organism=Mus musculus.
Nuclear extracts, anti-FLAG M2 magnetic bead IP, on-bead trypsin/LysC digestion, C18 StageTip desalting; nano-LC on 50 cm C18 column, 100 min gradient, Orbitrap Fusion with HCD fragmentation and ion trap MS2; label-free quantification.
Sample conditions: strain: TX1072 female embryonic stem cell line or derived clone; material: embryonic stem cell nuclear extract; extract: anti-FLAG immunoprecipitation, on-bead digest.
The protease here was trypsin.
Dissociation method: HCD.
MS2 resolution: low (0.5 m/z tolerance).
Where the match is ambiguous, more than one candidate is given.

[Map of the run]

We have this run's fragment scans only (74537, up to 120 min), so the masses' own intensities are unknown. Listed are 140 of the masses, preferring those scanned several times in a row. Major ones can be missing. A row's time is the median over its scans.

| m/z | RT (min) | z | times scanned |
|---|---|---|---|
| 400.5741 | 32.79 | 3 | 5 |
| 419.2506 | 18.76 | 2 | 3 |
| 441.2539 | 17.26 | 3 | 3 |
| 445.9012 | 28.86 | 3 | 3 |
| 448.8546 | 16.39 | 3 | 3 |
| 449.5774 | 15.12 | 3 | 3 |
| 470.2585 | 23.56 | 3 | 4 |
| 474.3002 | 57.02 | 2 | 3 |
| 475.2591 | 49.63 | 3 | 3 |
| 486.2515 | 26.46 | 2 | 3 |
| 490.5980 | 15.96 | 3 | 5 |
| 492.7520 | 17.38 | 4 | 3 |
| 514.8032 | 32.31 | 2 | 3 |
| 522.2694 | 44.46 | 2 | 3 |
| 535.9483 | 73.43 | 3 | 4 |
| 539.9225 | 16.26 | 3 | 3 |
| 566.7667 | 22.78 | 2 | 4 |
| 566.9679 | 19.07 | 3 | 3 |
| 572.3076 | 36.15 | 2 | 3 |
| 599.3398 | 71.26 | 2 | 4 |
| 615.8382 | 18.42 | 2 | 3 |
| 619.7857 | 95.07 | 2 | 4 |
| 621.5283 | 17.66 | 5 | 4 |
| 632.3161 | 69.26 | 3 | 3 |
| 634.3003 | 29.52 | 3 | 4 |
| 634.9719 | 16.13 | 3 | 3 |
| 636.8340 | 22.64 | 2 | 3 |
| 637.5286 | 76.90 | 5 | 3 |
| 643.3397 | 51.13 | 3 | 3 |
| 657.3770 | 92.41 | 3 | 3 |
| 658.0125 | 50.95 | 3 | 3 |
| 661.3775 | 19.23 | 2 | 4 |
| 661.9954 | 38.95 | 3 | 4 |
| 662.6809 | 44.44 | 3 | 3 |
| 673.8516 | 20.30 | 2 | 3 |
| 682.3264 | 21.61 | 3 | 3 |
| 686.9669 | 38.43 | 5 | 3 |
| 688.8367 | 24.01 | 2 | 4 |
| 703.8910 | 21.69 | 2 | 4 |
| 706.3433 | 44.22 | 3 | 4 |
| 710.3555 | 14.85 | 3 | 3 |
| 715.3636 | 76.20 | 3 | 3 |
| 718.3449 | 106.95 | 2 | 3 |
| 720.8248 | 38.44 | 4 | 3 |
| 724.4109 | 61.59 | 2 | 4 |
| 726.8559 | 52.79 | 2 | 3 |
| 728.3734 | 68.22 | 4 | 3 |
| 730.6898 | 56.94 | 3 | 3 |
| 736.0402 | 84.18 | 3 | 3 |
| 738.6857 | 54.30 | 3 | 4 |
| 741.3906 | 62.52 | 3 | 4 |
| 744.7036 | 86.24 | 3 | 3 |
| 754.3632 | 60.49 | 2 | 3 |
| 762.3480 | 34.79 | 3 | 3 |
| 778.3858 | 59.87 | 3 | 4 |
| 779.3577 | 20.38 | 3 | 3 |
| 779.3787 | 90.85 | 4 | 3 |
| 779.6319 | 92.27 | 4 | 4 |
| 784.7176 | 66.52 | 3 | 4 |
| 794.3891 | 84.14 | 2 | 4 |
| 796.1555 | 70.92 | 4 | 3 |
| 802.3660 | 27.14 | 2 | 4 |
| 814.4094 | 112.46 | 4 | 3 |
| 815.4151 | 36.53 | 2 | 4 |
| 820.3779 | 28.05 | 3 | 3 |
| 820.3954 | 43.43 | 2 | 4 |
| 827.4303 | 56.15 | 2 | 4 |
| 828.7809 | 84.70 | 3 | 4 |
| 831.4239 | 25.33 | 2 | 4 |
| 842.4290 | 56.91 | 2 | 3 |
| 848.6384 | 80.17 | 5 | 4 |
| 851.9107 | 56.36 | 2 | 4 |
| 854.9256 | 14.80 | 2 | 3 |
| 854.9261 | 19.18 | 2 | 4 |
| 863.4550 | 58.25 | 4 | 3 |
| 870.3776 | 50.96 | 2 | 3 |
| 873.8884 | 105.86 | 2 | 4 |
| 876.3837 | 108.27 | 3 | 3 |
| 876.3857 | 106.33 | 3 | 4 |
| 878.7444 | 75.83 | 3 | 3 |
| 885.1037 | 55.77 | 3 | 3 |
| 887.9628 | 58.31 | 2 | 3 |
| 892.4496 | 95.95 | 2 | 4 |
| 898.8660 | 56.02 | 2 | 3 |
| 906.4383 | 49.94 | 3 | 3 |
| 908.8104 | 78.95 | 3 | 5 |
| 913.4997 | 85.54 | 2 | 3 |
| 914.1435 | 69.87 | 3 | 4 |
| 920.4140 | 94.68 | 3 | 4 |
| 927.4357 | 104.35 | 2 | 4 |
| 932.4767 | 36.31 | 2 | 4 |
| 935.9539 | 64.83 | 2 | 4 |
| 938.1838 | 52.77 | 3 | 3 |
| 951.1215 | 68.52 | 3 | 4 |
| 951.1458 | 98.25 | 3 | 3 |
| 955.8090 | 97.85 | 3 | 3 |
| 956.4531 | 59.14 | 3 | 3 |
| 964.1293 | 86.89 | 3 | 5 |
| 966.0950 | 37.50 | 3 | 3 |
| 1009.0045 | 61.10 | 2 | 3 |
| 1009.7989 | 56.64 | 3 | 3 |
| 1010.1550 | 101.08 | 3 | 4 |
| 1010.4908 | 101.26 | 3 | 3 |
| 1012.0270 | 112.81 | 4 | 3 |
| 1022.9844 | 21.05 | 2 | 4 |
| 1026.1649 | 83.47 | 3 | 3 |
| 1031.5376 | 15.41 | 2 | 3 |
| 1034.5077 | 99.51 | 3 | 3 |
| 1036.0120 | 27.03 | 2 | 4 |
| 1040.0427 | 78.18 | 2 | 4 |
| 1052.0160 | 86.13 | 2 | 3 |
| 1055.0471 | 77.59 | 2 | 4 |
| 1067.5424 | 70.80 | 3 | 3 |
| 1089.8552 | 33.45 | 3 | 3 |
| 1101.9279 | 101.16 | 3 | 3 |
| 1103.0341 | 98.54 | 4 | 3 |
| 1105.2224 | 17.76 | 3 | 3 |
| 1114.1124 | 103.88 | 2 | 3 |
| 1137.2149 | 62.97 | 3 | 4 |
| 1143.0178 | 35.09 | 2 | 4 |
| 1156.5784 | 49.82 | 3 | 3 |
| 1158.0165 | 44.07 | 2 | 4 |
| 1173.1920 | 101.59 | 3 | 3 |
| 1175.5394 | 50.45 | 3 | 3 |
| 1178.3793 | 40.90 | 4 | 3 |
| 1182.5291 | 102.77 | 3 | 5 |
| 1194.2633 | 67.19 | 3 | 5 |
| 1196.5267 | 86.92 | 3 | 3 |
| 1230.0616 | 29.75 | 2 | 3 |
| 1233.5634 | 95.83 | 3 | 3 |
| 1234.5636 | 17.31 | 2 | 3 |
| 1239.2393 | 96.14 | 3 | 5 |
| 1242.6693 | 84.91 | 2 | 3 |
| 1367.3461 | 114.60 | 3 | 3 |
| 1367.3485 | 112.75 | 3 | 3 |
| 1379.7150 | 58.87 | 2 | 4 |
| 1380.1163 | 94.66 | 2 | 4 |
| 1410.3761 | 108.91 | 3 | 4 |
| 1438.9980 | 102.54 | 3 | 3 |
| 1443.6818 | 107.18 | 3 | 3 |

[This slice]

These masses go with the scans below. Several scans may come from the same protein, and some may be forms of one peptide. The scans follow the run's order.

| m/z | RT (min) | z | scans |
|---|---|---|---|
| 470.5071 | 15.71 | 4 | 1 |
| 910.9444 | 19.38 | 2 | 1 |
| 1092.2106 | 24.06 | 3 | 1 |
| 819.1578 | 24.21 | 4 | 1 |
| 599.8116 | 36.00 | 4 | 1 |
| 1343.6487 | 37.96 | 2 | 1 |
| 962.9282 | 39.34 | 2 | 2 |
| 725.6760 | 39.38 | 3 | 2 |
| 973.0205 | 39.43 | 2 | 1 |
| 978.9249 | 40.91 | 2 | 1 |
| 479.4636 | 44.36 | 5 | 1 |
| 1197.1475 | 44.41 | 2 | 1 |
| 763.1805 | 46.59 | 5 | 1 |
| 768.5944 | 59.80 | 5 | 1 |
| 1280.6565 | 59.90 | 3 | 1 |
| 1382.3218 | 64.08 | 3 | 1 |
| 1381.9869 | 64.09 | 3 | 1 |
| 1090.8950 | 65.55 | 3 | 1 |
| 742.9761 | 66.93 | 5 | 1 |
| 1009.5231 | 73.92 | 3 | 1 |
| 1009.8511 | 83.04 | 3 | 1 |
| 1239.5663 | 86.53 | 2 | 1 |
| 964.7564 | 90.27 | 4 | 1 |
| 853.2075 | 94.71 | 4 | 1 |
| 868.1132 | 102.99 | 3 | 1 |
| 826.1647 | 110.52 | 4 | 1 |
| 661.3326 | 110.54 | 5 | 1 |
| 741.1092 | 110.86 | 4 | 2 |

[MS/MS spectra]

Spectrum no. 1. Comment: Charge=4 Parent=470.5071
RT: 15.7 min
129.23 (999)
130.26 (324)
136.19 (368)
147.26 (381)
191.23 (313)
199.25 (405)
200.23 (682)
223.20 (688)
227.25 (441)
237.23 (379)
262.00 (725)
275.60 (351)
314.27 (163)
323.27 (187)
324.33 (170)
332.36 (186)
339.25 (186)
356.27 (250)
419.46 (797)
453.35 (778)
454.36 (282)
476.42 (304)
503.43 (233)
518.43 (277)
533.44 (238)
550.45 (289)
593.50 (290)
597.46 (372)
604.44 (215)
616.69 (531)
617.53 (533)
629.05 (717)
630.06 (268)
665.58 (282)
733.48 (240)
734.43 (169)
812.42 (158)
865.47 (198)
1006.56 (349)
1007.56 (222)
Peak assignments: 147.26 (y1 +K) | 332.36 (y3 +GK) | 419.46 (y4 +S) | 518.43 (y5 +V) | 733.48 (y7 +NT) | 1006.56 (y9 +SW) | 616.69 (y11^2 +PE) | 665.58 (y12^2 +P) | 476.42 (y13^3 +P) | 356.27 (b3 +NLK) | 453.35 (b4 +P) | 227.25 (b4^2) | 550.45 (b5 +P) | 129.23 (y1-18) | 314.27 (y3-18) | 339.25 (b3-17) | 533.44 (b5-17) | 200.23 (a2) | 454.36 (b4 isotope) | 1007.56 (y9 isotope)
Candidate: NLKPPPPESWNTVSGKK
Est. probability: 99%

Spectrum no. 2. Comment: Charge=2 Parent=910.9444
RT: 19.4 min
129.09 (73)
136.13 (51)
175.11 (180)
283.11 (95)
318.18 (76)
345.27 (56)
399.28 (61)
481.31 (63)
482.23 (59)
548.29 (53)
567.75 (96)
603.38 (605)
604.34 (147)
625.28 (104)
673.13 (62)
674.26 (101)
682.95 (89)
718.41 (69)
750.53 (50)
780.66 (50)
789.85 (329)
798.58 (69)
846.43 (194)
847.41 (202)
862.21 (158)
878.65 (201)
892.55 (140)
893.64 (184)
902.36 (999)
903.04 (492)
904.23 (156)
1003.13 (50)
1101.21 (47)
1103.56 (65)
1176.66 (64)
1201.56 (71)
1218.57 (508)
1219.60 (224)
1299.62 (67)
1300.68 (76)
Peak assignments: 175.11 (y1 +R) | 603.38 (y5) | 718.41 (y6 +D) | 847.41 (y7 +E) | 1103.56 (b8) | 1218.57 (b9 +D) | 1201.56 (b9-17) | 129.09 (a1) | 902.36 (prec-18^2) | 136.13 (imm(Y)) | 604.34 (y5 isotope) | 1219.60 (b9 isotope)
Candidate: RIEQHYFEDWGKGR
Est. probability: 90%

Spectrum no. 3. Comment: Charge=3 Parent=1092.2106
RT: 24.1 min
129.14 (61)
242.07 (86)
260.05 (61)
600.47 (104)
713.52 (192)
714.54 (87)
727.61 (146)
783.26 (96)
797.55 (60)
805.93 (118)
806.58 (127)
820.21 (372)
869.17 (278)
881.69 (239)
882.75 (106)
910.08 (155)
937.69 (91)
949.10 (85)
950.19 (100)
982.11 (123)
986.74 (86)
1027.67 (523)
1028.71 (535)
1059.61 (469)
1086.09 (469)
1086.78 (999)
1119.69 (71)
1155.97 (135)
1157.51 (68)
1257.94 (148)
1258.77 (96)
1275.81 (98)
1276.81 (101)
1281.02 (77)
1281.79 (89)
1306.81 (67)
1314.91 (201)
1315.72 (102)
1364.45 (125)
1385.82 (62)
Peak assignments: 600.47 (y5) | 713.52 (y6 +L) | 986.74 (y9 +SAD) | 1157.51 (y11 +GN) | 1385.82 (y13 +NN) | 805.93 (y15^2 +PK) | 1155.97 (y22^2) | 820.21 (y23^3 +F) | 1257.94 (y24^2 +G) | 1314.91 (y25^2 +N) | 1364.45 (y26^2 +V) | 910.08 (y26^3) | 982.11 (y28^3 +TD) | 260.05 (b3 +STA) | 1276.81 (b13) | 1281.02 (b26^2) | 129.14 (y1-18) | 242.07 (b3-18) | 1086.09 (prec-18^3) | 714.54 (y6 isotope)
Candidate: STAATDVNGFKPSGSENPKNNGNSADLPLSRK picked at isotope +1
Est. probability: 65%
Alternative assignments: STAATDVNGFKPSGSENPKNN(deam)GNSADLPLSRK 15%

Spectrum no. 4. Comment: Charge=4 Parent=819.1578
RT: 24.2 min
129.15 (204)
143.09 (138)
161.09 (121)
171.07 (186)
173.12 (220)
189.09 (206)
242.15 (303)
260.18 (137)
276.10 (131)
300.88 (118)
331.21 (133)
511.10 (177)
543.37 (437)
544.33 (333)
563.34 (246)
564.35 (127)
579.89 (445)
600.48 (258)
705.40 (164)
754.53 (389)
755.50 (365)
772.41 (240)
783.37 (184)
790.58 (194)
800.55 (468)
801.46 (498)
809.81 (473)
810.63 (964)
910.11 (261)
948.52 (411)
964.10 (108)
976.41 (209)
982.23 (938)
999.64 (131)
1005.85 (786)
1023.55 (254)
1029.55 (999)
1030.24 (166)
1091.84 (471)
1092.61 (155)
Peak assignments: 600.48 (y5) | 300.88 (y5^2) | 999.64 (y19^2) | 1091.84 (y21^2 +PS) | 910.11 (y26^3) | 948.52 (y27^3 +D) | 982.23 (y28^3 +T) | 1005.85 (y29^3 +A) | 1029.55 (y30^3 +A) | 189.09 (b2 +ST) | 260.18 (b3 +A) | 331.21 (b4 +A) | 129.15 (y1-18) | 171.07 (b2-18) | 242.15 (b3-18) | 161.09 (a2)
Candidate: STAATDVNGFKPSGSENPKNNGNSADLPLSRK
Est. probability: 90%

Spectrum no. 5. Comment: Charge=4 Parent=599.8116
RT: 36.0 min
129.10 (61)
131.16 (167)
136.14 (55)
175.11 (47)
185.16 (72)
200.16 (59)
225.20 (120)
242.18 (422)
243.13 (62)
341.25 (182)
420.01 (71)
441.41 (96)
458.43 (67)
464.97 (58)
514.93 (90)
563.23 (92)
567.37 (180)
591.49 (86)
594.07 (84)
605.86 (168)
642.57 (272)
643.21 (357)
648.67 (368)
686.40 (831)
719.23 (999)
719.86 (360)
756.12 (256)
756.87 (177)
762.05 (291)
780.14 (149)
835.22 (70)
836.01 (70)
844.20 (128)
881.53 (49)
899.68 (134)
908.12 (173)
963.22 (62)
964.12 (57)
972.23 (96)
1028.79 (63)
Peak assignments: 175.11 (y1 +R) | 464.97 (y7^2) | 594.07 (y9^2 +EE) | 458.43 (y11^3 +DA) | 780.14 (y13^2 +AD) | 844.20 (y14^2 +Q) | 563.23 (y14^3) | 908.12 (y15^2 +Q) | 972.23 (y16^2 +Q) | 648.67 (y16^3) | 1028.79 (y17^2 +L) | 686.40 (y17^3) | 719.23 (y18^3 +V) | 762.05 (y19^3 +Q) | 242.18 (b2 +IQ) | 341.25 (b3 +V) | 225.20 (b2-17) | 881.53 (a8) | 605.86 (b11^2 or y15^3)
Candidate: IQVLQQQADDAEERAERLQR
Est. probability: 98%

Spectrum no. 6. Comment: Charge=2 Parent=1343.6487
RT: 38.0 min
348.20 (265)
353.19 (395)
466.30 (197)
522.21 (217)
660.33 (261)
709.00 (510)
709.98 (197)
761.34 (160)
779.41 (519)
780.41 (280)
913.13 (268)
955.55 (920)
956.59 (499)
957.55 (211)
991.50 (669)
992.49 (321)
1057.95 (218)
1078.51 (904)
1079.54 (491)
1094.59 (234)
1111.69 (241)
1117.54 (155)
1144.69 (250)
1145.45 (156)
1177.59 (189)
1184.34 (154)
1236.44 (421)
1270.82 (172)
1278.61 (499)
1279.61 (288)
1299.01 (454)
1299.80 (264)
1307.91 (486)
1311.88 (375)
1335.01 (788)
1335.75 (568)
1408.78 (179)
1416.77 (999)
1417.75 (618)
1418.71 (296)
Peak assignments: 348.20 (y4) | 522.21 (y6 +CA) | 779.41 (y9 +GSL) | 991.50 (y11 +PD) | 1078.51 (y12 +S) | 1177.59 (y13 +V) | 1278.61 (y14 +T) | 1236.44 (y25^2) | 353.19 (b3 +TNH) | 466.30 (b4 +I) | 660.33 (b6 +GH) | 1094.59 (b10) | 1408.78 (b13 +NTV) | 1270.82 (b26^2) | 761.34 (b7 or y9-18) | 1335.01 (prec-18^2) | 780.41 (y9 isotope) | 992.49 (y11 isotope) | 1079.54 (y12 isotope) | 1279.61 (y14 isotope)
Candidate: TNHIGHTGYLNTVTVSPDGSLCASGGK
Est. probability: 99%

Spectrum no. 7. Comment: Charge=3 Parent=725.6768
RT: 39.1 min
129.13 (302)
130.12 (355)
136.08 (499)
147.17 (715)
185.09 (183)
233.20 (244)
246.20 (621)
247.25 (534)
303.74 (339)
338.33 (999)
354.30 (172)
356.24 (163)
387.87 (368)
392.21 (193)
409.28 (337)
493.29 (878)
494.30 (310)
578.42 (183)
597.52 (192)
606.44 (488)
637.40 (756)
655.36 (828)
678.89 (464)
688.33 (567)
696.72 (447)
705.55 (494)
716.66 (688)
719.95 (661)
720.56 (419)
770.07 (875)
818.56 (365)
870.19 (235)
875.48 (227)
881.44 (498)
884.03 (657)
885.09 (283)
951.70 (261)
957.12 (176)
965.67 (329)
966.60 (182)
Peak assignments: 147.17 (y1 +K) | 246.20 (y2 +V) | 409.28 (y3 +Y) | 356.24 (b3 +RQA) | 493.29 (b4 +H) | 606.44 (b5 +L) | 303.74 (b5^2) | 597.52 (b11^2) | 884.03 (b16^2) | 965.67 (b17^2 +Y) | 578.42 (a5) | 129.13 (a1 or y1-18) | 719.95 (prec-18^3) | 136.08 (imm(Y)) | 494.30 (b4 isotope)
Candidate: RQAHLCVLASNCD(-h2o)EPM(ox)YVK
Est. probability: 20%
Alternative assignments: RQAHLCVLASNCDE(-h2o)PM(ox)YVK 15%

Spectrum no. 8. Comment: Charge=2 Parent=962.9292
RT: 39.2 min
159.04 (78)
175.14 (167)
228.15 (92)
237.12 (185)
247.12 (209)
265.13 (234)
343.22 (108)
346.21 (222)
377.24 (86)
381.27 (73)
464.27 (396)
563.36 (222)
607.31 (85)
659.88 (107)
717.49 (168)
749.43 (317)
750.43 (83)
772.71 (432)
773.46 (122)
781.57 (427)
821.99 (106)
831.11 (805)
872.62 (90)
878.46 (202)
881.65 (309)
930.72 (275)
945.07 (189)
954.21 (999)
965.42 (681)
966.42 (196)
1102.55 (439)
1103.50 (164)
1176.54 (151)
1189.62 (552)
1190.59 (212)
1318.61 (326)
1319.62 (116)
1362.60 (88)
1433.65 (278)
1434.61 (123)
Peak assignments: 175.14 (y1 +R) | 377.24 (y3 +CV) | 464.27 (y4 +S) | 563.36 (y5 +V) | 749.43 (y6 +W) | 878.46 (y7 +E) | 965.42 (y8 +S) | 1102.55 (y9 +H) | 1189.62 (y10 +S) | 1318.61 (y11 +E) | 659.88 (y11^2) | 1433.65 (y12 +D) | 717.49 (y12^2) | 781.57 (y13^2 +Q) | 831.11 (y14^2 +V) | 881.65 (y15^2 +T) | 265.13 (b2 +YT) | 607.31 (b5 +VQD) | 1176.54 (b10) | 1362.60 (b11 +W) | 821.99 (y14-18^2) | 872.62 (y15-18^2) | 247.12 (b2-18) | 346.21 (b3-18) | 237.12 (a2) | 954.21 (prec-18^2) | 159.04 (imm(W)) | 750.43 (y6 isotope) | 966.42 (y8 isotope) | 1103.50 (y9 isotope) | 1190.59 (y10 isotope) | 1319.62 (y11 isotope) | 1434.61 (y12 isotope)
Candidate: YTVQDESHSEWVSCVR
Est. probability: 99%

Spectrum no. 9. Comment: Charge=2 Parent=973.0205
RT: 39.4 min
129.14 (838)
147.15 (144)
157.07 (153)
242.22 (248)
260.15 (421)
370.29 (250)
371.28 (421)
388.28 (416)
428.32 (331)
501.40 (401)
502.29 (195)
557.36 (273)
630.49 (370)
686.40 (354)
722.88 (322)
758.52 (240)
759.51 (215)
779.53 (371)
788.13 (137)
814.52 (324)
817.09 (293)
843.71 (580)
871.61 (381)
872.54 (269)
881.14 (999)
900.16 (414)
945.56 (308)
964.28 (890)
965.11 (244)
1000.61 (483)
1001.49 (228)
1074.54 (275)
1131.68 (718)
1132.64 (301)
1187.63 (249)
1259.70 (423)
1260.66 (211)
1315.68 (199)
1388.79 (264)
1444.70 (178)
Peak assignments: 147.15 (y1 +K) | 260.15 (y2 +L) | 388.28 (y3 +Q) | 501.40 (y4 +I) | 630.49 (y5 +E) | 758.52 (y6 +Q) | 871.61 (y7 +L) | 1000.61 (y8 +E) | 1131.68 (y9 +M) | 1259.70 (y10 +K) | 1388.79 (y11 +E) | 817.09 (y13^2 +DE) | 881.14 (y14^2 +K) | 428.32 (b4) | 557.36 (b5 +E) | 686.40 (b6 +E) | 814.52 (b7 +K) | 945.56 (b8 +M) | 1074.54 (b9 +E) | 1187.63 (b10 +L) | 1315.68 (b11 +Q) | 1444.70 (b12 +E) | 722.88 (b12^2) | 779.53 (b13^2 +I) | 843.71 (b14^2 +Q) | 900.16 (b15^2 +L) | 129.14 (y1-18) | 242.22 (y2-18) | 370.29 (y3-18) | 371.28 (y3-17) | 157.07 (a2) | 964.28 (prec-18^2) | 872.54 (y7 isotope) | 1001.49 (y8 isotope) | 1132.64 (y9 isotope) | 1260.66 (y10 isotope)
Candidate: ALKDEEKMELQEIQLK
Est. probability: 99%

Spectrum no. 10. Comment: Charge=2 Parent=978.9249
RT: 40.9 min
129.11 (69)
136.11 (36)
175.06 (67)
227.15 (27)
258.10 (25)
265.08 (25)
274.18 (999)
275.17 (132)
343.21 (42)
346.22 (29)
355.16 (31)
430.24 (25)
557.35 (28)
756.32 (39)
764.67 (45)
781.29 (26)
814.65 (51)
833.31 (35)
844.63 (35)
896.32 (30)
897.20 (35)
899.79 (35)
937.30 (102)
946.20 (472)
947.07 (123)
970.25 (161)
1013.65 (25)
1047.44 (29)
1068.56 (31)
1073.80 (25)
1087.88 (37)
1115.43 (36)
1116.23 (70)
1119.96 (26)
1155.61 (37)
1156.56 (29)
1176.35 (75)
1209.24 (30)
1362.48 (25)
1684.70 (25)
Peak assignments: 175.06 (y1 +R) | 274.18 (y2 +V) | 781.29 (y6) | 265.08 (b2 +YT) | 1047.44 (b9) | 1176.35 (b10 +E) | 1362.48 (b11 +W) | 346.22 (b3-18)
Candidate: YTVQDESHSEWVSC(diox)VR
Est. probability: 30%
Alternative assignments: YTVQDESHSEW(diox)VSCVR 5%

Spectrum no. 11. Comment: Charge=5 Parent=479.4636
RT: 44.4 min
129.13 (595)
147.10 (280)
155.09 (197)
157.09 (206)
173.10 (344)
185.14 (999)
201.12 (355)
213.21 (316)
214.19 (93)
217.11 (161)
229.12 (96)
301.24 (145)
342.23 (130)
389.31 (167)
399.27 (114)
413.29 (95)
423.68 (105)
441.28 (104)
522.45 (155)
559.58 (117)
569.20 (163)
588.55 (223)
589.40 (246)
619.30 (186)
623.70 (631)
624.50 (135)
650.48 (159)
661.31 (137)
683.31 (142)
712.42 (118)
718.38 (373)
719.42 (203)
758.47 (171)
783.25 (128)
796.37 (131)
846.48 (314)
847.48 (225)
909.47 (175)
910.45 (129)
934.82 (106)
Peak assignments: 147.10 (y1 +K) | 389.31 (y3 +NK) | 619.30 (y5 +DD) | 718.38 (y6 +V) | 846.48 (y7 +K) | 650.48 (y11^2) | 783.25 (y13^2 +HQ) | 522.45 (y13^3) | 934.82 (y16^2 +CAE) | 623.70 (y16^3) | 213.21 (b2 +LV) | 342.23 (b3 +E) | 413.29 (b4 +A) | 129.13 (y1-18) | 185.14 (a2) | 661.31 (b12^2 or y17^3) | 719.42 (y6 isotope)
Candidate: LVEALCAEHQINLIKVDDNKK
Est. probability: 99%

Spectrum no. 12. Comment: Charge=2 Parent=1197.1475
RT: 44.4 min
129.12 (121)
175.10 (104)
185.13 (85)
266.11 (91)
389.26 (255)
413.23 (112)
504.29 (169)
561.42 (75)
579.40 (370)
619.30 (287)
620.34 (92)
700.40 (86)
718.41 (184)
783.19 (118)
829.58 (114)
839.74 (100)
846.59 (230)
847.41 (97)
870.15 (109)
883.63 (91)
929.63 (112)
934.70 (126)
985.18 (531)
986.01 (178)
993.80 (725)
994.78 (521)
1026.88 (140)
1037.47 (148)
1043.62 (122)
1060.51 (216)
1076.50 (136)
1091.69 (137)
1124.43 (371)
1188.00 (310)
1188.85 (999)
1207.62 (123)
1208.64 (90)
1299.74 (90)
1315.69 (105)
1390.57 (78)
Same neutral mass as scan 11, at another charge and at about the same time. Recurring here: that scan's b4, y3, y5, y6, y7, y13^2 and y16^2.
Peak assignments: 389.26 (y3 +NKK) | 504.29 (y4 +D) | 619.30 (y5 +D) | 718.41 (y6 +V) | 846.59 (y7 +K) | 1299.74 (y11) | 783.19 (y13^2 +HQ) | 934.70 (y16^2 +CAE) | 1026.88 (y18^2 +AL) | 413.23 (b4) | 700.40 (b7 +LCA) | 1207.62 (b11) | 1124.43 (b20^2) | 129.12 (y1-18) | 1076.50 (b10-18) | 185.13 (a2) | 1188.00 (prec-18^2) | 620.34 (y5 isotope) | 847.41 (y7 isotope) | 1208.64 (b11 isotope)
Candidate: LVEALCAEHQINLIKVDDNKK
Est. probability: 99%

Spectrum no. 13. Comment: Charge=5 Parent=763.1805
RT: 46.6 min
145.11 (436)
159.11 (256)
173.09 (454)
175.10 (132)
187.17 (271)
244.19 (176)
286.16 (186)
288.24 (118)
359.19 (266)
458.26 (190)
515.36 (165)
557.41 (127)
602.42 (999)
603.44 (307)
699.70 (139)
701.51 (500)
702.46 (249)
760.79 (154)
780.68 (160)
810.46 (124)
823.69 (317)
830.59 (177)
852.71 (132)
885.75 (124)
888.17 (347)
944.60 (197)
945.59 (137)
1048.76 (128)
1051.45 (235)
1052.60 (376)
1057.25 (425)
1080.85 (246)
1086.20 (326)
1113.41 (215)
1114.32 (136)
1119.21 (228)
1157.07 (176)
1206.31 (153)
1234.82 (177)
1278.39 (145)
Peak assignments: 175.10 (y1 +R) | 288.24 (y2 +L) | 515.36 (y4 +NI) | 602.42 (y5 +S) | 701.51 (y6 +V) | 830.59 (y7 +E) | 944.60 (y8 +N) | 1086.20 (y29^3) | 1119.21 (y30^3 +V) | 173.09 (b2 +TA) | 244.19 (b3 +A) | 359.19 (b4 +D) | 458.26 (b5 +V) | 557.41 (b6 +V) | 1052.60 (b12-18) | 145.11 (a2) | 1057.25 (y28^3 or y18-18^2) | 603.44 (y5 isotope) | 702.46 (y6 isotope) | 945.59 (y8 isotope)
Candidate: TAADVVSPGANSVDRLQRPKEESSEDENEVSNILR
Est. probability: 90%

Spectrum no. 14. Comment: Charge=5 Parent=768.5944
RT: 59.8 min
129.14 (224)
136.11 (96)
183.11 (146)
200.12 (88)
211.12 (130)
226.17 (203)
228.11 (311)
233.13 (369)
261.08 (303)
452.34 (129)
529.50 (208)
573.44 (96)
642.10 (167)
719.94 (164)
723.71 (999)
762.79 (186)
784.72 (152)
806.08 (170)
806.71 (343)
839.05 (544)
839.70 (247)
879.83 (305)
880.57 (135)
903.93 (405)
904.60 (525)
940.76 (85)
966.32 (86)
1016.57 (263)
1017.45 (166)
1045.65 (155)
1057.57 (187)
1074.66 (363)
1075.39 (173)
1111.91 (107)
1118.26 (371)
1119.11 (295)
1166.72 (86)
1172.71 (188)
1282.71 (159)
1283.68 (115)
Peak assignments: 573.44 (y5) | 1057.57 (y9) | 529.50 (y9^2) | 1282.71 (y11 +PK) | 642.10 (y11^2) | 940.76 (y16^2) | 903.93 (y23^3) | 1016.57 (y26^3 +PCH) | 1045.65 (y27^3 +S) | 1074.66 (y28^3 +S) | 1118.26 (y29^3 +M) | 228.11 (b2 +IN) | 129.14 (y1-18) | 211.12 (b2-17) | 200.12 (a2) | 1111.91 (y19^2 or y29-18^3) | 136.11 (imm(Y)) | 1283.68 (y11 isotope)
Candidate: INPYMSSPCHIEMILTEKEQIVPKPEEEVAQKK
Est. probability: 90%

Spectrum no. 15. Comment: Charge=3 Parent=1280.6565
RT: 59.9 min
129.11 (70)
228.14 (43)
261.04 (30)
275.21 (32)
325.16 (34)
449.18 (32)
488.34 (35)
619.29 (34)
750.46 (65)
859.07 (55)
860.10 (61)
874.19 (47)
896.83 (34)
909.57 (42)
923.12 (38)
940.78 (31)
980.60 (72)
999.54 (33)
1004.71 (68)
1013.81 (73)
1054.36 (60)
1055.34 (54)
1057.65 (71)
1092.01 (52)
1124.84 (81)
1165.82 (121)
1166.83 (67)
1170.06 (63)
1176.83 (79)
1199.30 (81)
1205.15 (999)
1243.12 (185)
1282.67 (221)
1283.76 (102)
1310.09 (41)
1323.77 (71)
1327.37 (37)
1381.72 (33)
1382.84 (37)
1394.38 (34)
Peak assignments: 275.21 (y2 +KK) | 1057.65 (y9) | 1282.67 (y11 +PK) | 1381.72 (y12 +V) | 940.78 (y16^2) | 1243.12 (y32^3) | 228.14 (b2 +IN) | 325.16 (b3 +P) | 488.34 (b4 +Y) | 619.29 (b5 +M) | 980.60 (b17^2) | 129.11 (y1-18) | 1382.84 (b24-18^2) | 1283.76 (y11 isotope)
Candidate: INPYMSSPCHIEMILTEKEQIVPKPEEEVAQKK picked at isotope +1
Est. probability: 90%

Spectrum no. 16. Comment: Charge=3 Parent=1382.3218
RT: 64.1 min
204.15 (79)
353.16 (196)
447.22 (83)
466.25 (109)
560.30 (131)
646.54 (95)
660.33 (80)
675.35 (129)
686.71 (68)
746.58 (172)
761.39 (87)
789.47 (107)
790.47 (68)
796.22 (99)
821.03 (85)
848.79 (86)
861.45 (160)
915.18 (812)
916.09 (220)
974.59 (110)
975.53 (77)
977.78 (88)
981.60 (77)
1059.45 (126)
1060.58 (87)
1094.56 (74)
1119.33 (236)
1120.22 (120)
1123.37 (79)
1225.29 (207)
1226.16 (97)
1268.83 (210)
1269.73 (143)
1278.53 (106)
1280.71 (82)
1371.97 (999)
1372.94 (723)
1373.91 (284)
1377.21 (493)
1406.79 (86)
Peak assignments: 204.15 (y2 +GK) | 447.22 (y4 +NE) | 560.30 (y5 +L) | 675.35 (y6 +D) | 861.45 (y7 +W) | 974.59 (y8 +L) | 1119.33 (y22^2) | 1225.29 (y24^2 +PD) | 1268.83 (y25^2 +S) | 353.16 (b3 +TNH) | 466.25 (b4 +I) | 660.33 (b6 +GH) | 761.39 (b7 +T) | 981.60 (b9 +GY) | 1094.56 (b10 +L) | 848.79 (b16^2) | 746.58 (y22^3 or b14-18^2) | 975.53 (y8 isotope)
Candidate: TNHIGHTGYLNTVTVSPDGSLCASGGKDGQAMLWDLNEGK picked at isotope +1
Est. probability: 85%

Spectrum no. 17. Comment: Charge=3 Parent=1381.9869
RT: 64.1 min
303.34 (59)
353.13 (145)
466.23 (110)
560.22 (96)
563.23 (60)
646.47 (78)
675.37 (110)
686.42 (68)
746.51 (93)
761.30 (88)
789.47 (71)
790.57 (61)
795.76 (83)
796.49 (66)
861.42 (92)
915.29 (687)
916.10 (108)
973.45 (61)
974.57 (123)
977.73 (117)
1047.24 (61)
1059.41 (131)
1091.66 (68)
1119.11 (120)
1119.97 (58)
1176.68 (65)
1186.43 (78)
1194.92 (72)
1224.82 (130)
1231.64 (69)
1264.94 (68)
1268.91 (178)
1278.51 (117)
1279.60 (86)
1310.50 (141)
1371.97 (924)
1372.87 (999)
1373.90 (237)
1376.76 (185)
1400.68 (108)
Peak assignments: 560.22 (y5) | 675.37 (y6 +D) | 861.42 (y7 +W) | 974.57 (y8 +L) | 1047.24 (y20^2) | 1119.11 (y22^2 +GS) | 1224.82 (y24^2 +PD) | 1268.91 (y25^2 +S) | 1264.94 (y37^3) | 1310.50 (y38^3 +H) | 353.13 (b3 +TNH) | 466.23 (b4 +I) | 761.30 (b7 +GHT) | 746.51 (y22^3 or b14-18^2)
Candidate: TNHIGHTGYLNTVTVSPDGSLCASGGKDGQAMLWDLNEGK
Est. probability: 90%

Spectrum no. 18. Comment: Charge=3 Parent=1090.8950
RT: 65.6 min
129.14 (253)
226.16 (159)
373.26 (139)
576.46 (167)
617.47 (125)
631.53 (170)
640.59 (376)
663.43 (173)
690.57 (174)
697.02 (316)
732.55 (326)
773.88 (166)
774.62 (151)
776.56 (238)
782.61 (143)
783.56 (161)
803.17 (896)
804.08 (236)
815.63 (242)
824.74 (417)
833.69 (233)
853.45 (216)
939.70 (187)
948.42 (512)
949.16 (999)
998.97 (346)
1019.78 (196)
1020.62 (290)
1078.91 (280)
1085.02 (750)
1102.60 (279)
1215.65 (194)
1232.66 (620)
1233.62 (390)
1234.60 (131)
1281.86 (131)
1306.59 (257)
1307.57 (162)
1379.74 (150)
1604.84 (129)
Peak assignments: 663.43 (y6) | 776.56 (y7 +L) | 1020.62 (y9 +MI) | 1232.66 (y11 +PD) | 1379.74 (y12 +F) | 1604.84 (y14 +PQ) | 803.17 (y14^2) | 853.45 (y15^2 +T) | 939.70 (y17^2 +AT) | 1281.86 (y23^2) | 640.59 (b12^2) | 697.02 (b13^2 +I) | 732.55 (b14^2 +A) | 833.69 (b16^2 +TT) | 1019.78 (b19^2 +PQF) | 129.14 (y1-18) | 1215.65 (y11-17) | 824.74 (b16-18^2) | 690.57 (y12^2 or b7-18) | 773.88 (y21^3 or b15-18^2) | 1085.02 (prec-18^3) | 1233.62 (y11 isotope)
Candidate: GTLKGHNGWVTQIATTPQFPDMILSASRDK picked at isotope +1
Est. probability: 75%
Alternative assignments: GTLKGHN(deam)GWVTQIATTPQFPDMILSASRDK 10%

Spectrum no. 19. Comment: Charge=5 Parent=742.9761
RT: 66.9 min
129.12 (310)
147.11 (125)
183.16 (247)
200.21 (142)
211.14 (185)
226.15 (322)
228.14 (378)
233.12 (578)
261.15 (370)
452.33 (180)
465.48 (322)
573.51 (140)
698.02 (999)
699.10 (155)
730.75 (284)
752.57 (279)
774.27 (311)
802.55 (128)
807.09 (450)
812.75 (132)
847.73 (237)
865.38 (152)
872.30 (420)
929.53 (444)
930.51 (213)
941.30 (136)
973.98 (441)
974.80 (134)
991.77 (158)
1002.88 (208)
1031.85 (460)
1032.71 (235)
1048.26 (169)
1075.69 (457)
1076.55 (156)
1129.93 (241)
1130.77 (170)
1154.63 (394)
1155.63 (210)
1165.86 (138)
Compared with scan 14, the neutral mass is about 128.09 Da lighter. The peaks in common include scan 14's b2. Moved by the same mass, divided by the ion's charge: scan 14's y9 to 929.53 (y8 here), y9^2 to 465.48 (y8^2 here), y11 to 1154.63 (y10 here), y26^3 to 973.98 (y25^3 here), y27^3 to 1002.88 (y26^3 here).
Peak assignments: 147.11 (y1 +K) | 929.53 (y8) | 465.48 (y8^2) | 1154.63 (y10 +PK) | 812.75 (y14^2) | 991.77 (y17^2 +TEK) | 1048.26 (y18^2 +L) | 973.98 (y25^3) | 1002.88 (y26^3 +S) | 1031.85 (y27^3 +S) | 1075.69 (y28^3 +M) | 1129.93 (y29^3 +Y) | 228.14 (b2 +IN) | 752.57 (b13^2) | 865.38 (b15^2 +IL) | 129.12 (y1-18) | 211.14 (b2-17) | 200.21 (a2) | 941.30 (y16^2 or y24^3) | 930.51 (y8 isotope) | 1155.63 (y10 isotope)
Candidate: INPYMSSPCHIEMILTEKEQIVPKPEEEVAQK
Est. probability: 90%

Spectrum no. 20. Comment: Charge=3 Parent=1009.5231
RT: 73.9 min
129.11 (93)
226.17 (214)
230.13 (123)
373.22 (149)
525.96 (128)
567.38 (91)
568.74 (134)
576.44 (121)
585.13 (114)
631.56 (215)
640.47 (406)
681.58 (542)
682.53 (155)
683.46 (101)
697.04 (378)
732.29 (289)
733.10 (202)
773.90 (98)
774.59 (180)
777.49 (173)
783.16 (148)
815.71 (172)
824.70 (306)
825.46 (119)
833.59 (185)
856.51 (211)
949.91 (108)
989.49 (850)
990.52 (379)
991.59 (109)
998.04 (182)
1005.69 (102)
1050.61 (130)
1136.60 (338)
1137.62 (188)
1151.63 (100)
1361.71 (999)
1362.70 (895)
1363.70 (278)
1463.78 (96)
Peak assignments: 777.49 (y7) | 989.49 (y9 +PD) | 1136.60 (y10 +F) | 568.74 (y10^2) | 1361.71 (y12 +PQ) | 681.58 (y12^2) | 1050.61 (b10) | 525.96 (b10^2) | 1151.63 (b11 +T) | 640.47 (b12^2 +Q) | 697.04 (b13^2 +I) | 1463.78 (b14 +A) | 783.16 (b15^2 +T) | 833.59 (b16^2 +T) | 824.70 (b16-18^2) | 576.44 (b11^2 or b6-18) | 732.29 (b14^2 or y13^2) | 990.52 (y9 isotope) | 1137.62 (y10 isotope) | 1362.70 (y12 isotope)
Candidate: GTLKGHNGWVTQIATTPQFPDMILSASR
Est. probability: 90%

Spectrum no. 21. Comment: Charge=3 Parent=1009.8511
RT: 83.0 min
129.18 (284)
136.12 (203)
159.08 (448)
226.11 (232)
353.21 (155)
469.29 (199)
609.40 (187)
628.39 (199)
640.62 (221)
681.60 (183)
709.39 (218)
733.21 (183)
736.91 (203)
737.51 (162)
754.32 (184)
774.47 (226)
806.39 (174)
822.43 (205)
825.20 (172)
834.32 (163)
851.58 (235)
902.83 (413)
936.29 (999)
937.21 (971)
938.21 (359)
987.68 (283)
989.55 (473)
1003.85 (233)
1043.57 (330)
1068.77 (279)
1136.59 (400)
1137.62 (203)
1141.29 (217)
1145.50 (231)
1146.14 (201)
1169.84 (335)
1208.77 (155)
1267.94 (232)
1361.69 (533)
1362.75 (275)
Compared with scan 20, the neutral mass is about 0.98 Da heavier. The peaks in common include scan 20's y9, y10, y12 and y12^2.
Peak assignments: 989.55 (y9) | 1136.59 (y10 +F) | 1361.69 (y12 +PQ) | 681.60 (y12^2) | 709.39 (b7) | 733.21 (b14^2) | 834.32 (b16^2 +TT) | 1068.77 (b20^2) | 628.39 (y6-18) | 1208.77 (y22-18^2) | 774.47 (b15-18^2) | 825.20 (b16-18^2) | 1003.85 (prec-18^3) | 1137.62 (y10 isotope) | 1362.75 (y12 isotope)
Candidate: GTLKGHN(deam)GWVTQIATTPQFPDMILSASR
Est. probability: 80%

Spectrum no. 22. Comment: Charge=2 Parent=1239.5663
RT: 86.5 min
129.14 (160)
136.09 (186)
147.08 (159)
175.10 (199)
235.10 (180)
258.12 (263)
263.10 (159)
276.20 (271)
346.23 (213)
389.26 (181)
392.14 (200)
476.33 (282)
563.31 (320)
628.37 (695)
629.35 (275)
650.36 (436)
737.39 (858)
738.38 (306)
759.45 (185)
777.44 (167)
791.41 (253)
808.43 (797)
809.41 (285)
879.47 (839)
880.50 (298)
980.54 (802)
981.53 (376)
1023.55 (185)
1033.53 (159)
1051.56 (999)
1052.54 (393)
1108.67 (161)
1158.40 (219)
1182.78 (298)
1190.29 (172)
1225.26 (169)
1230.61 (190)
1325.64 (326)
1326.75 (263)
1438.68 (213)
Peak assignments: none made
Candidate: unknown

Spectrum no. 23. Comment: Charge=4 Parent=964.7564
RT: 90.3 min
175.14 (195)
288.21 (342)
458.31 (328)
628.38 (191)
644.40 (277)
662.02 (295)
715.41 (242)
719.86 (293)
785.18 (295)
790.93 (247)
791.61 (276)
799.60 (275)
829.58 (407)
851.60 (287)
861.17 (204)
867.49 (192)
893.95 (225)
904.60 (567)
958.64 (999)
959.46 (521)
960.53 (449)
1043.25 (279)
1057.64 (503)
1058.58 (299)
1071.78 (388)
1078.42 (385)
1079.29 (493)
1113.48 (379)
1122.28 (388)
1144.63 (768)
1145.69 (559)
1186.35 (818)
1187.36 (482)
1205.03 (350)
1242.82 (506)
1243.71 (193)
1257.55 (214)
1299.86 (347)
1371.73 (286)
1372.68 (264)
Peak assignments: 175.14 (y1 +R) | 288.21 (y2 +L) | 458.31 (y4 +GI) | 644.40 (y5 +W) | 715.41 (y6 +A) | 829.58 (y7 +N) | 958.64 (y8 +E) | 1057.64 (y9 +V) | 1144.63 (y10 +S) | 1371.73 (y12 +NL) | 662.02 (b12^2) | 799.60 (b14^2 +FK) | 1043.25 (b18^2) | 1078.42 (b19^2 +A) | 1122.28 (b20^2 +S) | 1186.35 (b21^2 +Q) | 1242.82 (b22^2 +I) | 1299.86 (b23^2 +N) | 904.60 (b24^3 +L) | 959.46 (y8 isotope) | 1058.58 (y9 isotope) | 1145.69 (y10 isotope) | 1372.68 (y12 isotope)
Candidate: DSSRHVILGTQQFKPNEFASQINLSVENAWGILR picked at isotope +1
Est. probability: 98%

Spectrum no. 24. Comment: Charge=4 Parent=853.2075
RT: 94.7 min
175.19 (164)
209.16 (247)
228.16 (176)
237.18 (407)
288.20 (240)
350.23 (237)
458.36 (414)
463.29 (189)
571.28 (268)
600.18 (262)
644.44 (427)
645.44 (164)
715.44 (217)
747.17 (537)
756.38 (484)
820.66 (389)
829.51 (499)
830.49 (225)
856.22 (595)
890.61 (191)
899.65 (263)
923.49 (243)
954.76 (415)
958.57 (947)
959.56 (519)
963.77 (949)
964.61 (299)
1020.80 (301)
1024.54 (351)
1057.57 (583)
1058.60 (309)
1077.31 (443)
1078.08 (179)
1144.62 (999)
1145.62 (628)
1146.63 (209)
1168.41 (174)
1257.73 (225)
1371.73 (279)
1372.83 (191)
Peak assignments: 175.19 (y1 +R) | 288.20 (y2 +L) | 458.36 (y4 +GI) | 644.44 (y5 +W) | 715.44 (y6 +A) | 829.51 (y7 +N) | 958.57 (y8 +E) | 1057.57 (y9 +V) | 1144.62 (y10 +S) | 1257.73 (y11 +L) | 1371.73 (y12 +N) | 237.18 (b2 +HV) | 350.23 (b3 +I) | 463.29 (b4 +L) | 1024.54 (b9) | 747.17 (b13^2) | 820.66 (b14^2 +F) | 856.22 (b15^2 +A) | 571.28 (b15^3) | 899.65 (b16^2 +S) | 600.18 (b16^3) | 963.77 (b17^2 +Q) | 1077.31 (b19^2 +IN) | 756.38 (b20^3 +L) | 890.61 (b16-18^2) | 954.76 (b17-18^2) | 1168.41 (b21-18^2) | 209.16 (a2) | 645.44 (y5 isotope) | 830.49 (y7 isotope) | 1058.60 (y9 isotope) | 1145.62 (y10 isotope) | 1372.83 (y12 isotope)
Candidate: HVILGTQQFKPNEFASQINLSVENAWGILR
Est. probability: 99%

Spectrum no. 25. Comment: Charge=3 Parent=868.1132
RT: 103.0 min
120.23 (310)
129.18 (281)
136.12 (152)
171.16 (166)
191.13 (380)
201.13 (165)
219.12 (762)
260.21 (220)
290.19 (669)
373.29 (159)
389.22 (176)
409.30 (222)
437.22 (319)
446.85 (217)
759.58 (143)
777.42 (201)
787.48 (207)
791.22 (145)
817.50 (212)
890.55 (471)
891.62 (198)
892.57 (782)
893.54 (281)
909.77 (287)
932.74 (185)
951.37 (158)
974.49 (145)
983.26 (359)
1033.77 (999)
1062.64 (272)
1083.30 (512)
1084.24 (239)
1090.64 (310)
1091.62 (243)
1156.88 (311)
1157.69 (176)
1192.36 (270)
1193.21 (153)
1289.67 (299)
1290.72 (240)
Peak assignments: 260.21 (y2 +IK) | 373.29 (y3 +I) | 787.48 (y7) | 890.55 (y8 +C) | 1090.64 (y10 +SL) | 1289.67 (y12 +AQ) | 909.77 (y17^2) | 983.26 (y18^2 +F) | 1033.77 (y19^2 +T) | 1083.30 (y20^2 +V) | 1156.88 (y21^2 +F) | 1192.36 (y22^2 +A) | 219.12 (b2 +AF) | 290.19 (b3 +A) | 437.22 (b4 +F) | 129.18 (y1-18) | 201.13 (b2-18) | 191.13 (a2) | 409.30 (a4) | 974.49 (y18-17^2 or y18-18^2) | 120.23 (imm(F)) | 891.62 (y8 isotope) | 1091.62 (y10 isotope) | 1290.72 (y12 isotope)
Candidate: AFAFVTFADDKVAQSLCGEDLIIK picked at isotope +1
Est. probability: 85%
Alternative assignments: AFAFVTFADDKVAQ(deam)SLCGEDLIIK 5%

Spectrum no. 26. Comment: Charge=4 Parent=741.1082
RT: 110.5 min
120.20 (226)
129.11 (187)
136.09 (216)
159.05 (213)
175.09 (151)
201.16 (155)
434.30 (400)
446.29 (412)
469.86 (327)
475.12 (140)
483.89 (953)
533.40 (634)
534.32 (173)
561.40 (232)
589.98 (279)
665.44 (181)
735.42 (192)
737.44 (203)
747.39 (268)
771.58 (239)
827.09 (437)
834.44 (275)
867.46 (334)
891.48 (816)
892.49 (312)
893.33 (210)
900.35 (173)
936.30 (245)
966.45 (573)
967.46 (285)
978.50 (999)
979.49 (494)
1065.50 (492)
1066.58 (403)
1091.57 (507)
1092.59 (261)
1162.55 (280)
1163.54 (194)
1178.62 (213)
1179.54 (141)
Peak assignments: 175.09 (y1 +R) | 446.29 (y4 +GTL) | 561.40 (y5 +D) | 747.39 (y6 +W) | 834.44 (y7 +S) | 891.48 (y8 +G) | 978.50 (y9 +S) | 1091.57 (y10 +L) | 1162.55 (y11 +A) | 665.44 (b6) | 867.46 (b8 +SD) | 434.30 (b8^2) | 966.45 (b9 +V) | 483.89 (b9^2) | 1065.50 (b10 +V) | 533.40 (b10^2) | 1178.62 (b11 +I) | 589.98 (b11^2) | 827.09 (b16^2) | 900.35 (b17^2 +F) | 936.30 (b18^2 +A) | 120.20 (imm(F)) | 159.05 (imm(W)) | 967.46 (b9 isotope) | 979.49 (y9 isotope) | 1066.58 (b10 isotope) | 1092.59 (y10 isotope) | 1163.54 (y11 isotope) | 1179.54 (b11 isotope)
Candidate: GHSHFVSDVVISSDGQFALSGSWDGTLR
Est. probability: 99%

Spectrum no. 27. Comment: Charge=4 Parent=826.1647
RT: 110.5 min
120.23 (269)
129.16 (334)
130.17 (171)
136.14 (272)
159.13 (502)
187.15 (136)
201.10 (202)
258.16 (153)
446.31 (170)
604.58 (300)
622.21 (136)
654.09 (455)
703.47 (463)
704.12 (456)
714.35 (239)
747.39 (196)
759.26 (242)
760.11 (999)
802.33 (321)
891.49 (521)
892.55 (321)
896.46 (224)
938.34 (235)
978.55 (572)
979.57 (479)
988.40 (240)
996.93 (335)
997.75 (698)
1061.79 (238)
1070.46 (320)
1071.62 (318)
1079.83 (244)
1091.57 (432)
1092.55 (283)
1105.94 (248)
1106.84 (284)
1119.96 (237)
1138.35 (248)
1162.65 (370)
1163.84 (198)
Compared with scan 26, the neutral mass is about 340.23 Da heavier. Recurring here: scan 26's y4, y6, y8, y9, y10 and y11. Shifted by that mass, divided by the ion's charge: scan 26's b8^2 to 604.58 (b11^2 here), b9^2 to 654.09 (b12^2 here), b10^2 to 703.47 (b13^2 here), b11^2 to 760.11 (b14^2 here), b16^2 to 996.93 (b19^2 here).
Peak assignments: 446.31 (y4) | 747.39 (y6 +WD) | 891.49 (y8 +GS) | 978.55 (y9 +S) | 1091.57 (y10 +L) | 1162.65 (y11 +A) | 604.58 (b11^2) | 654.09 (b12^2 +V) | 703.47 (b13^2 +V) | 760.11 (b14^2 +I) | 996.93 (b19^2) | 1070.46 (b20^2 +F) | 714.35 (b20^3) | 1061.79 (b20-18^2) | 1105.94 (y21^2 or b21^2) | 120.23 (imm(F)) | 159.13 (imm(W)) | 1163.84 (y11 isotope)
Candidate: ALRGHSHFVSDVVISSDGQFALSGSWDGTLR
Est. probability: 90%

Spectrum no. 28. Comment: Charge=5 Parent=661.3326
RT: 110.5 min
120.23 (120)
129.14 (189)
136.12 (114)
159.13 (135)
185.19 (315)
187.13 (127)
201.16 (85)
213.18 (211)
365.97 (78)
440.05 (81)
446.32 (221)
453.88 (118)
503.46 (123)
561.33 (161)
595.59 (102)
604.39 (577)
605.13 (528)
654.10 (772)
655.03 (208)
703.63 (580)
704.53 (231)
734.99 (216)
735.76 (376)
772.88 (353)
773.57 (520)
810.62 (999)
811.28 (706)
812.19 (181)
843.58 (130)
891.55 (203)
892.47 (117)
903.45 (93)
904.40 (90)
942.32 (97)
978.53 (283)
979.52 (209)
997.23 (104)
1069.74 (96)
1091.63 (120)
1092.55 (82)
Peak assignments: 446.32 (y4) | 561.33 (y5 +D) | 891.55 (y8 +GSW) | 978.53 (y9 +S) | 1091.63 (y10 +L) | 185.19 (b2 +AL) | 453.88 (b8^2) | 503.46 (b9^2 +V) | 654.10 (b12^2 +SDV) | 703.63 (b13^2 +V) | 997.23 (b19^2) | 604.39 (b11^2 or b6-18) | 120.23 (imm(F)) | 159.13 (imm(W)) | 979.52 (y9 isotope)
Candidate: ALRGHSHFVSDVVISSDGQFALSGSWDGTLR picked at isotope +1
Est. probability: 98%

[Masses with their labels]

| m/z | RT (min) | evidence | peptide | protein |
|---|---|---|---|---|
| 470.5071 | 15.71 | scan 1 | NLKPPPPESWNTVSGKK | Otud4 |
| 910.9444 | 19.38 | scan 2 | RIEQHYFEDWGKGR | Mtx2 |
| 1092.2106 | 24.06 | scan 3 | STAATDVNGFKPSGSENPKNNGNSADLPLSRK picked at isotope +1 (uncertain) | Otud4, if the peptide is right |
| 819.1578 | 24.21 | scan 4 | STAATDVNGFKPSGSENPKNNGNSADLPLSRK | Otud4 |
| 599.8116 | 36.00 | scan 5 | IQVLQQQADDAEERAERLQR | Tpm3 (or a close relative) |
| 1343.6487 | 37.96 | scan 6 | TNHIGHTGYLNTVTVSPDGSLCASGGK | Rack1 |
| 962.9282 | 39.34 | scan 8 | YTVQDESHSEWVSCVR | Rack1 |
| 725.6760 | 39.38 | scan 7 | RQAHLCVLASNCD(-h2o)EPM(ox)YVK (only a guess) | Rps12, if the peptide is right |
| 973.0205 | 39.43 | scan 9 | ALKDEEKMELQEIQLK | Tpm3 (or a close relative) |
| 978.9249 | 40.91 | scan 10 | YTVQDESHSEWVSC(diox)VR (only a guess) | Rack1, if the peptide is right |
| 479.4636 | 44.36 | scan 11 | LVEALCAEHQINLIKVDDNKK | Rps12 |
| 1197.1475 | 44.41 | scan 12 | LVEALCAEHQINLIKVDDNKK | Rps12 |
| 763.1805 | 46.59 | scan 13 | TAADVVSPGANSVDRLQRPKEESSEDENEVSNILR | Otud4 |
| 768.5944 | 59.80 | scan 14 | INPYMSSPCHIEMILTEKEQIVPKPEEEVAQKK | Rpl17 |
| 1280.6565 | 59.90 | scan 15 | INPYMSSPCHIEMILTEKEQIVPKPEEEVAQKK picked at isotope +1 | Rpl17 |
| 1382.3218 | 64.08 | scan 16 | TNHIGHTGYLNTVTVSPDGSLCASGGKDGQAMLWDLNEGK picked at isotope +1 | Rack1 |
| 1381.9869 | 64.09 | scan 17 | TNHIGHTGYLNTVTVSPDGSLCASGGKDGQAMLWDLNEGK | Rack1 |
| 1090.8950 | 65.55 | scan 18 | GTLKGHNGWVTQIATTPQFPDMILSASRDK picked at isotope +1 (modification uncertain) | Rack1 |
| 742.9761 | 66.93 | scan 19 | INPYMSSPCHIEMILTEKEQIVPKPEEEVAQK | Rpl17 |
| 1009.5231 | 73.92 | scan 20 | GTLKGHNGWVTQIATTPQFPDMILSASR | Rack1 |
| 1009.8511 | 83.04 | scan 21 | GTLKGHN(deam)GWVTQIATTPQFPDMILSASR (uncertain) | Rack1, if the peptide is right |
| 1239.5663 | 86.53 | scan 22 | unassigned | - |
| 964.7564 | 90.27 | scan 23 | DSSRHVILGTQQFKPNEFASQINLSVENAWGILR picked at isotope +1 | Eif3d |
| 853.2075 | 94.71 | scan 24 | HVILGTQQFKPNEFASQINLSVENAWGILR | Eif3d |
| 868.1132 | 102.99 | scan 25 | AFAFVTFADDKVAQSLCGEDLIIK picked at isotope +1 | Tardbp |
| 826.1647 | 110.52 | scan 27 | ALRGHSHFVSDVVISSDGQFALSGSWDGTLR | Rack1 |
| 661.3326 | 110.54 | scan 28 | ALRGHSHFVSDVVISSDGQFALSGSWDGTLR picked at isotope +1 | Rack1 |
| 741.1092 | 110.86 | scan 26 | GHSHFVSDVVISSDGQFALSGSWDGTLR | Rack1 |

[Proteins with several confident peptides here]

- Scans 1, 4 and 13: 3 peptides of OTU domain-containing protein 4 (Otud4, B2RRE7). These scans cover residues 213-244, 327-343 and 994-1028 of its 1107 residues. Scan 3 may belong here too.
- Scans 5 and 9: 2 peptides of Isoform 2 of Tropomyosin alpha-3 chain (Tpm3, P21107-2). These scans cover residues 14-33 and 98-113 of its 248 residues. Each could also come from a close relative.
- Scans 6, 8, 16, 17, 18, 20, 26, 27 and 28: 7 peptides of Small ribosomal subunit protein RACK1 (Rack1, P68040). These scans cover residues 9-38, 58-88, 140-155 and 186-225 of its 317 residues. Scans 10 and 21 may belong here too.
- Scans 14, 15 and 19: 2 peptides of Large ribosomal subunit protein uL22 (Rpl17, Q9CPR4). These scans cover residues 136-168 of its 184 residues.
- Scans 23 and 24: 2 peptides of Eukaryotic translation initiation factor 3 subunit D (Eif3d, O70194). These scans cover residues 459-492 of its 548 residues.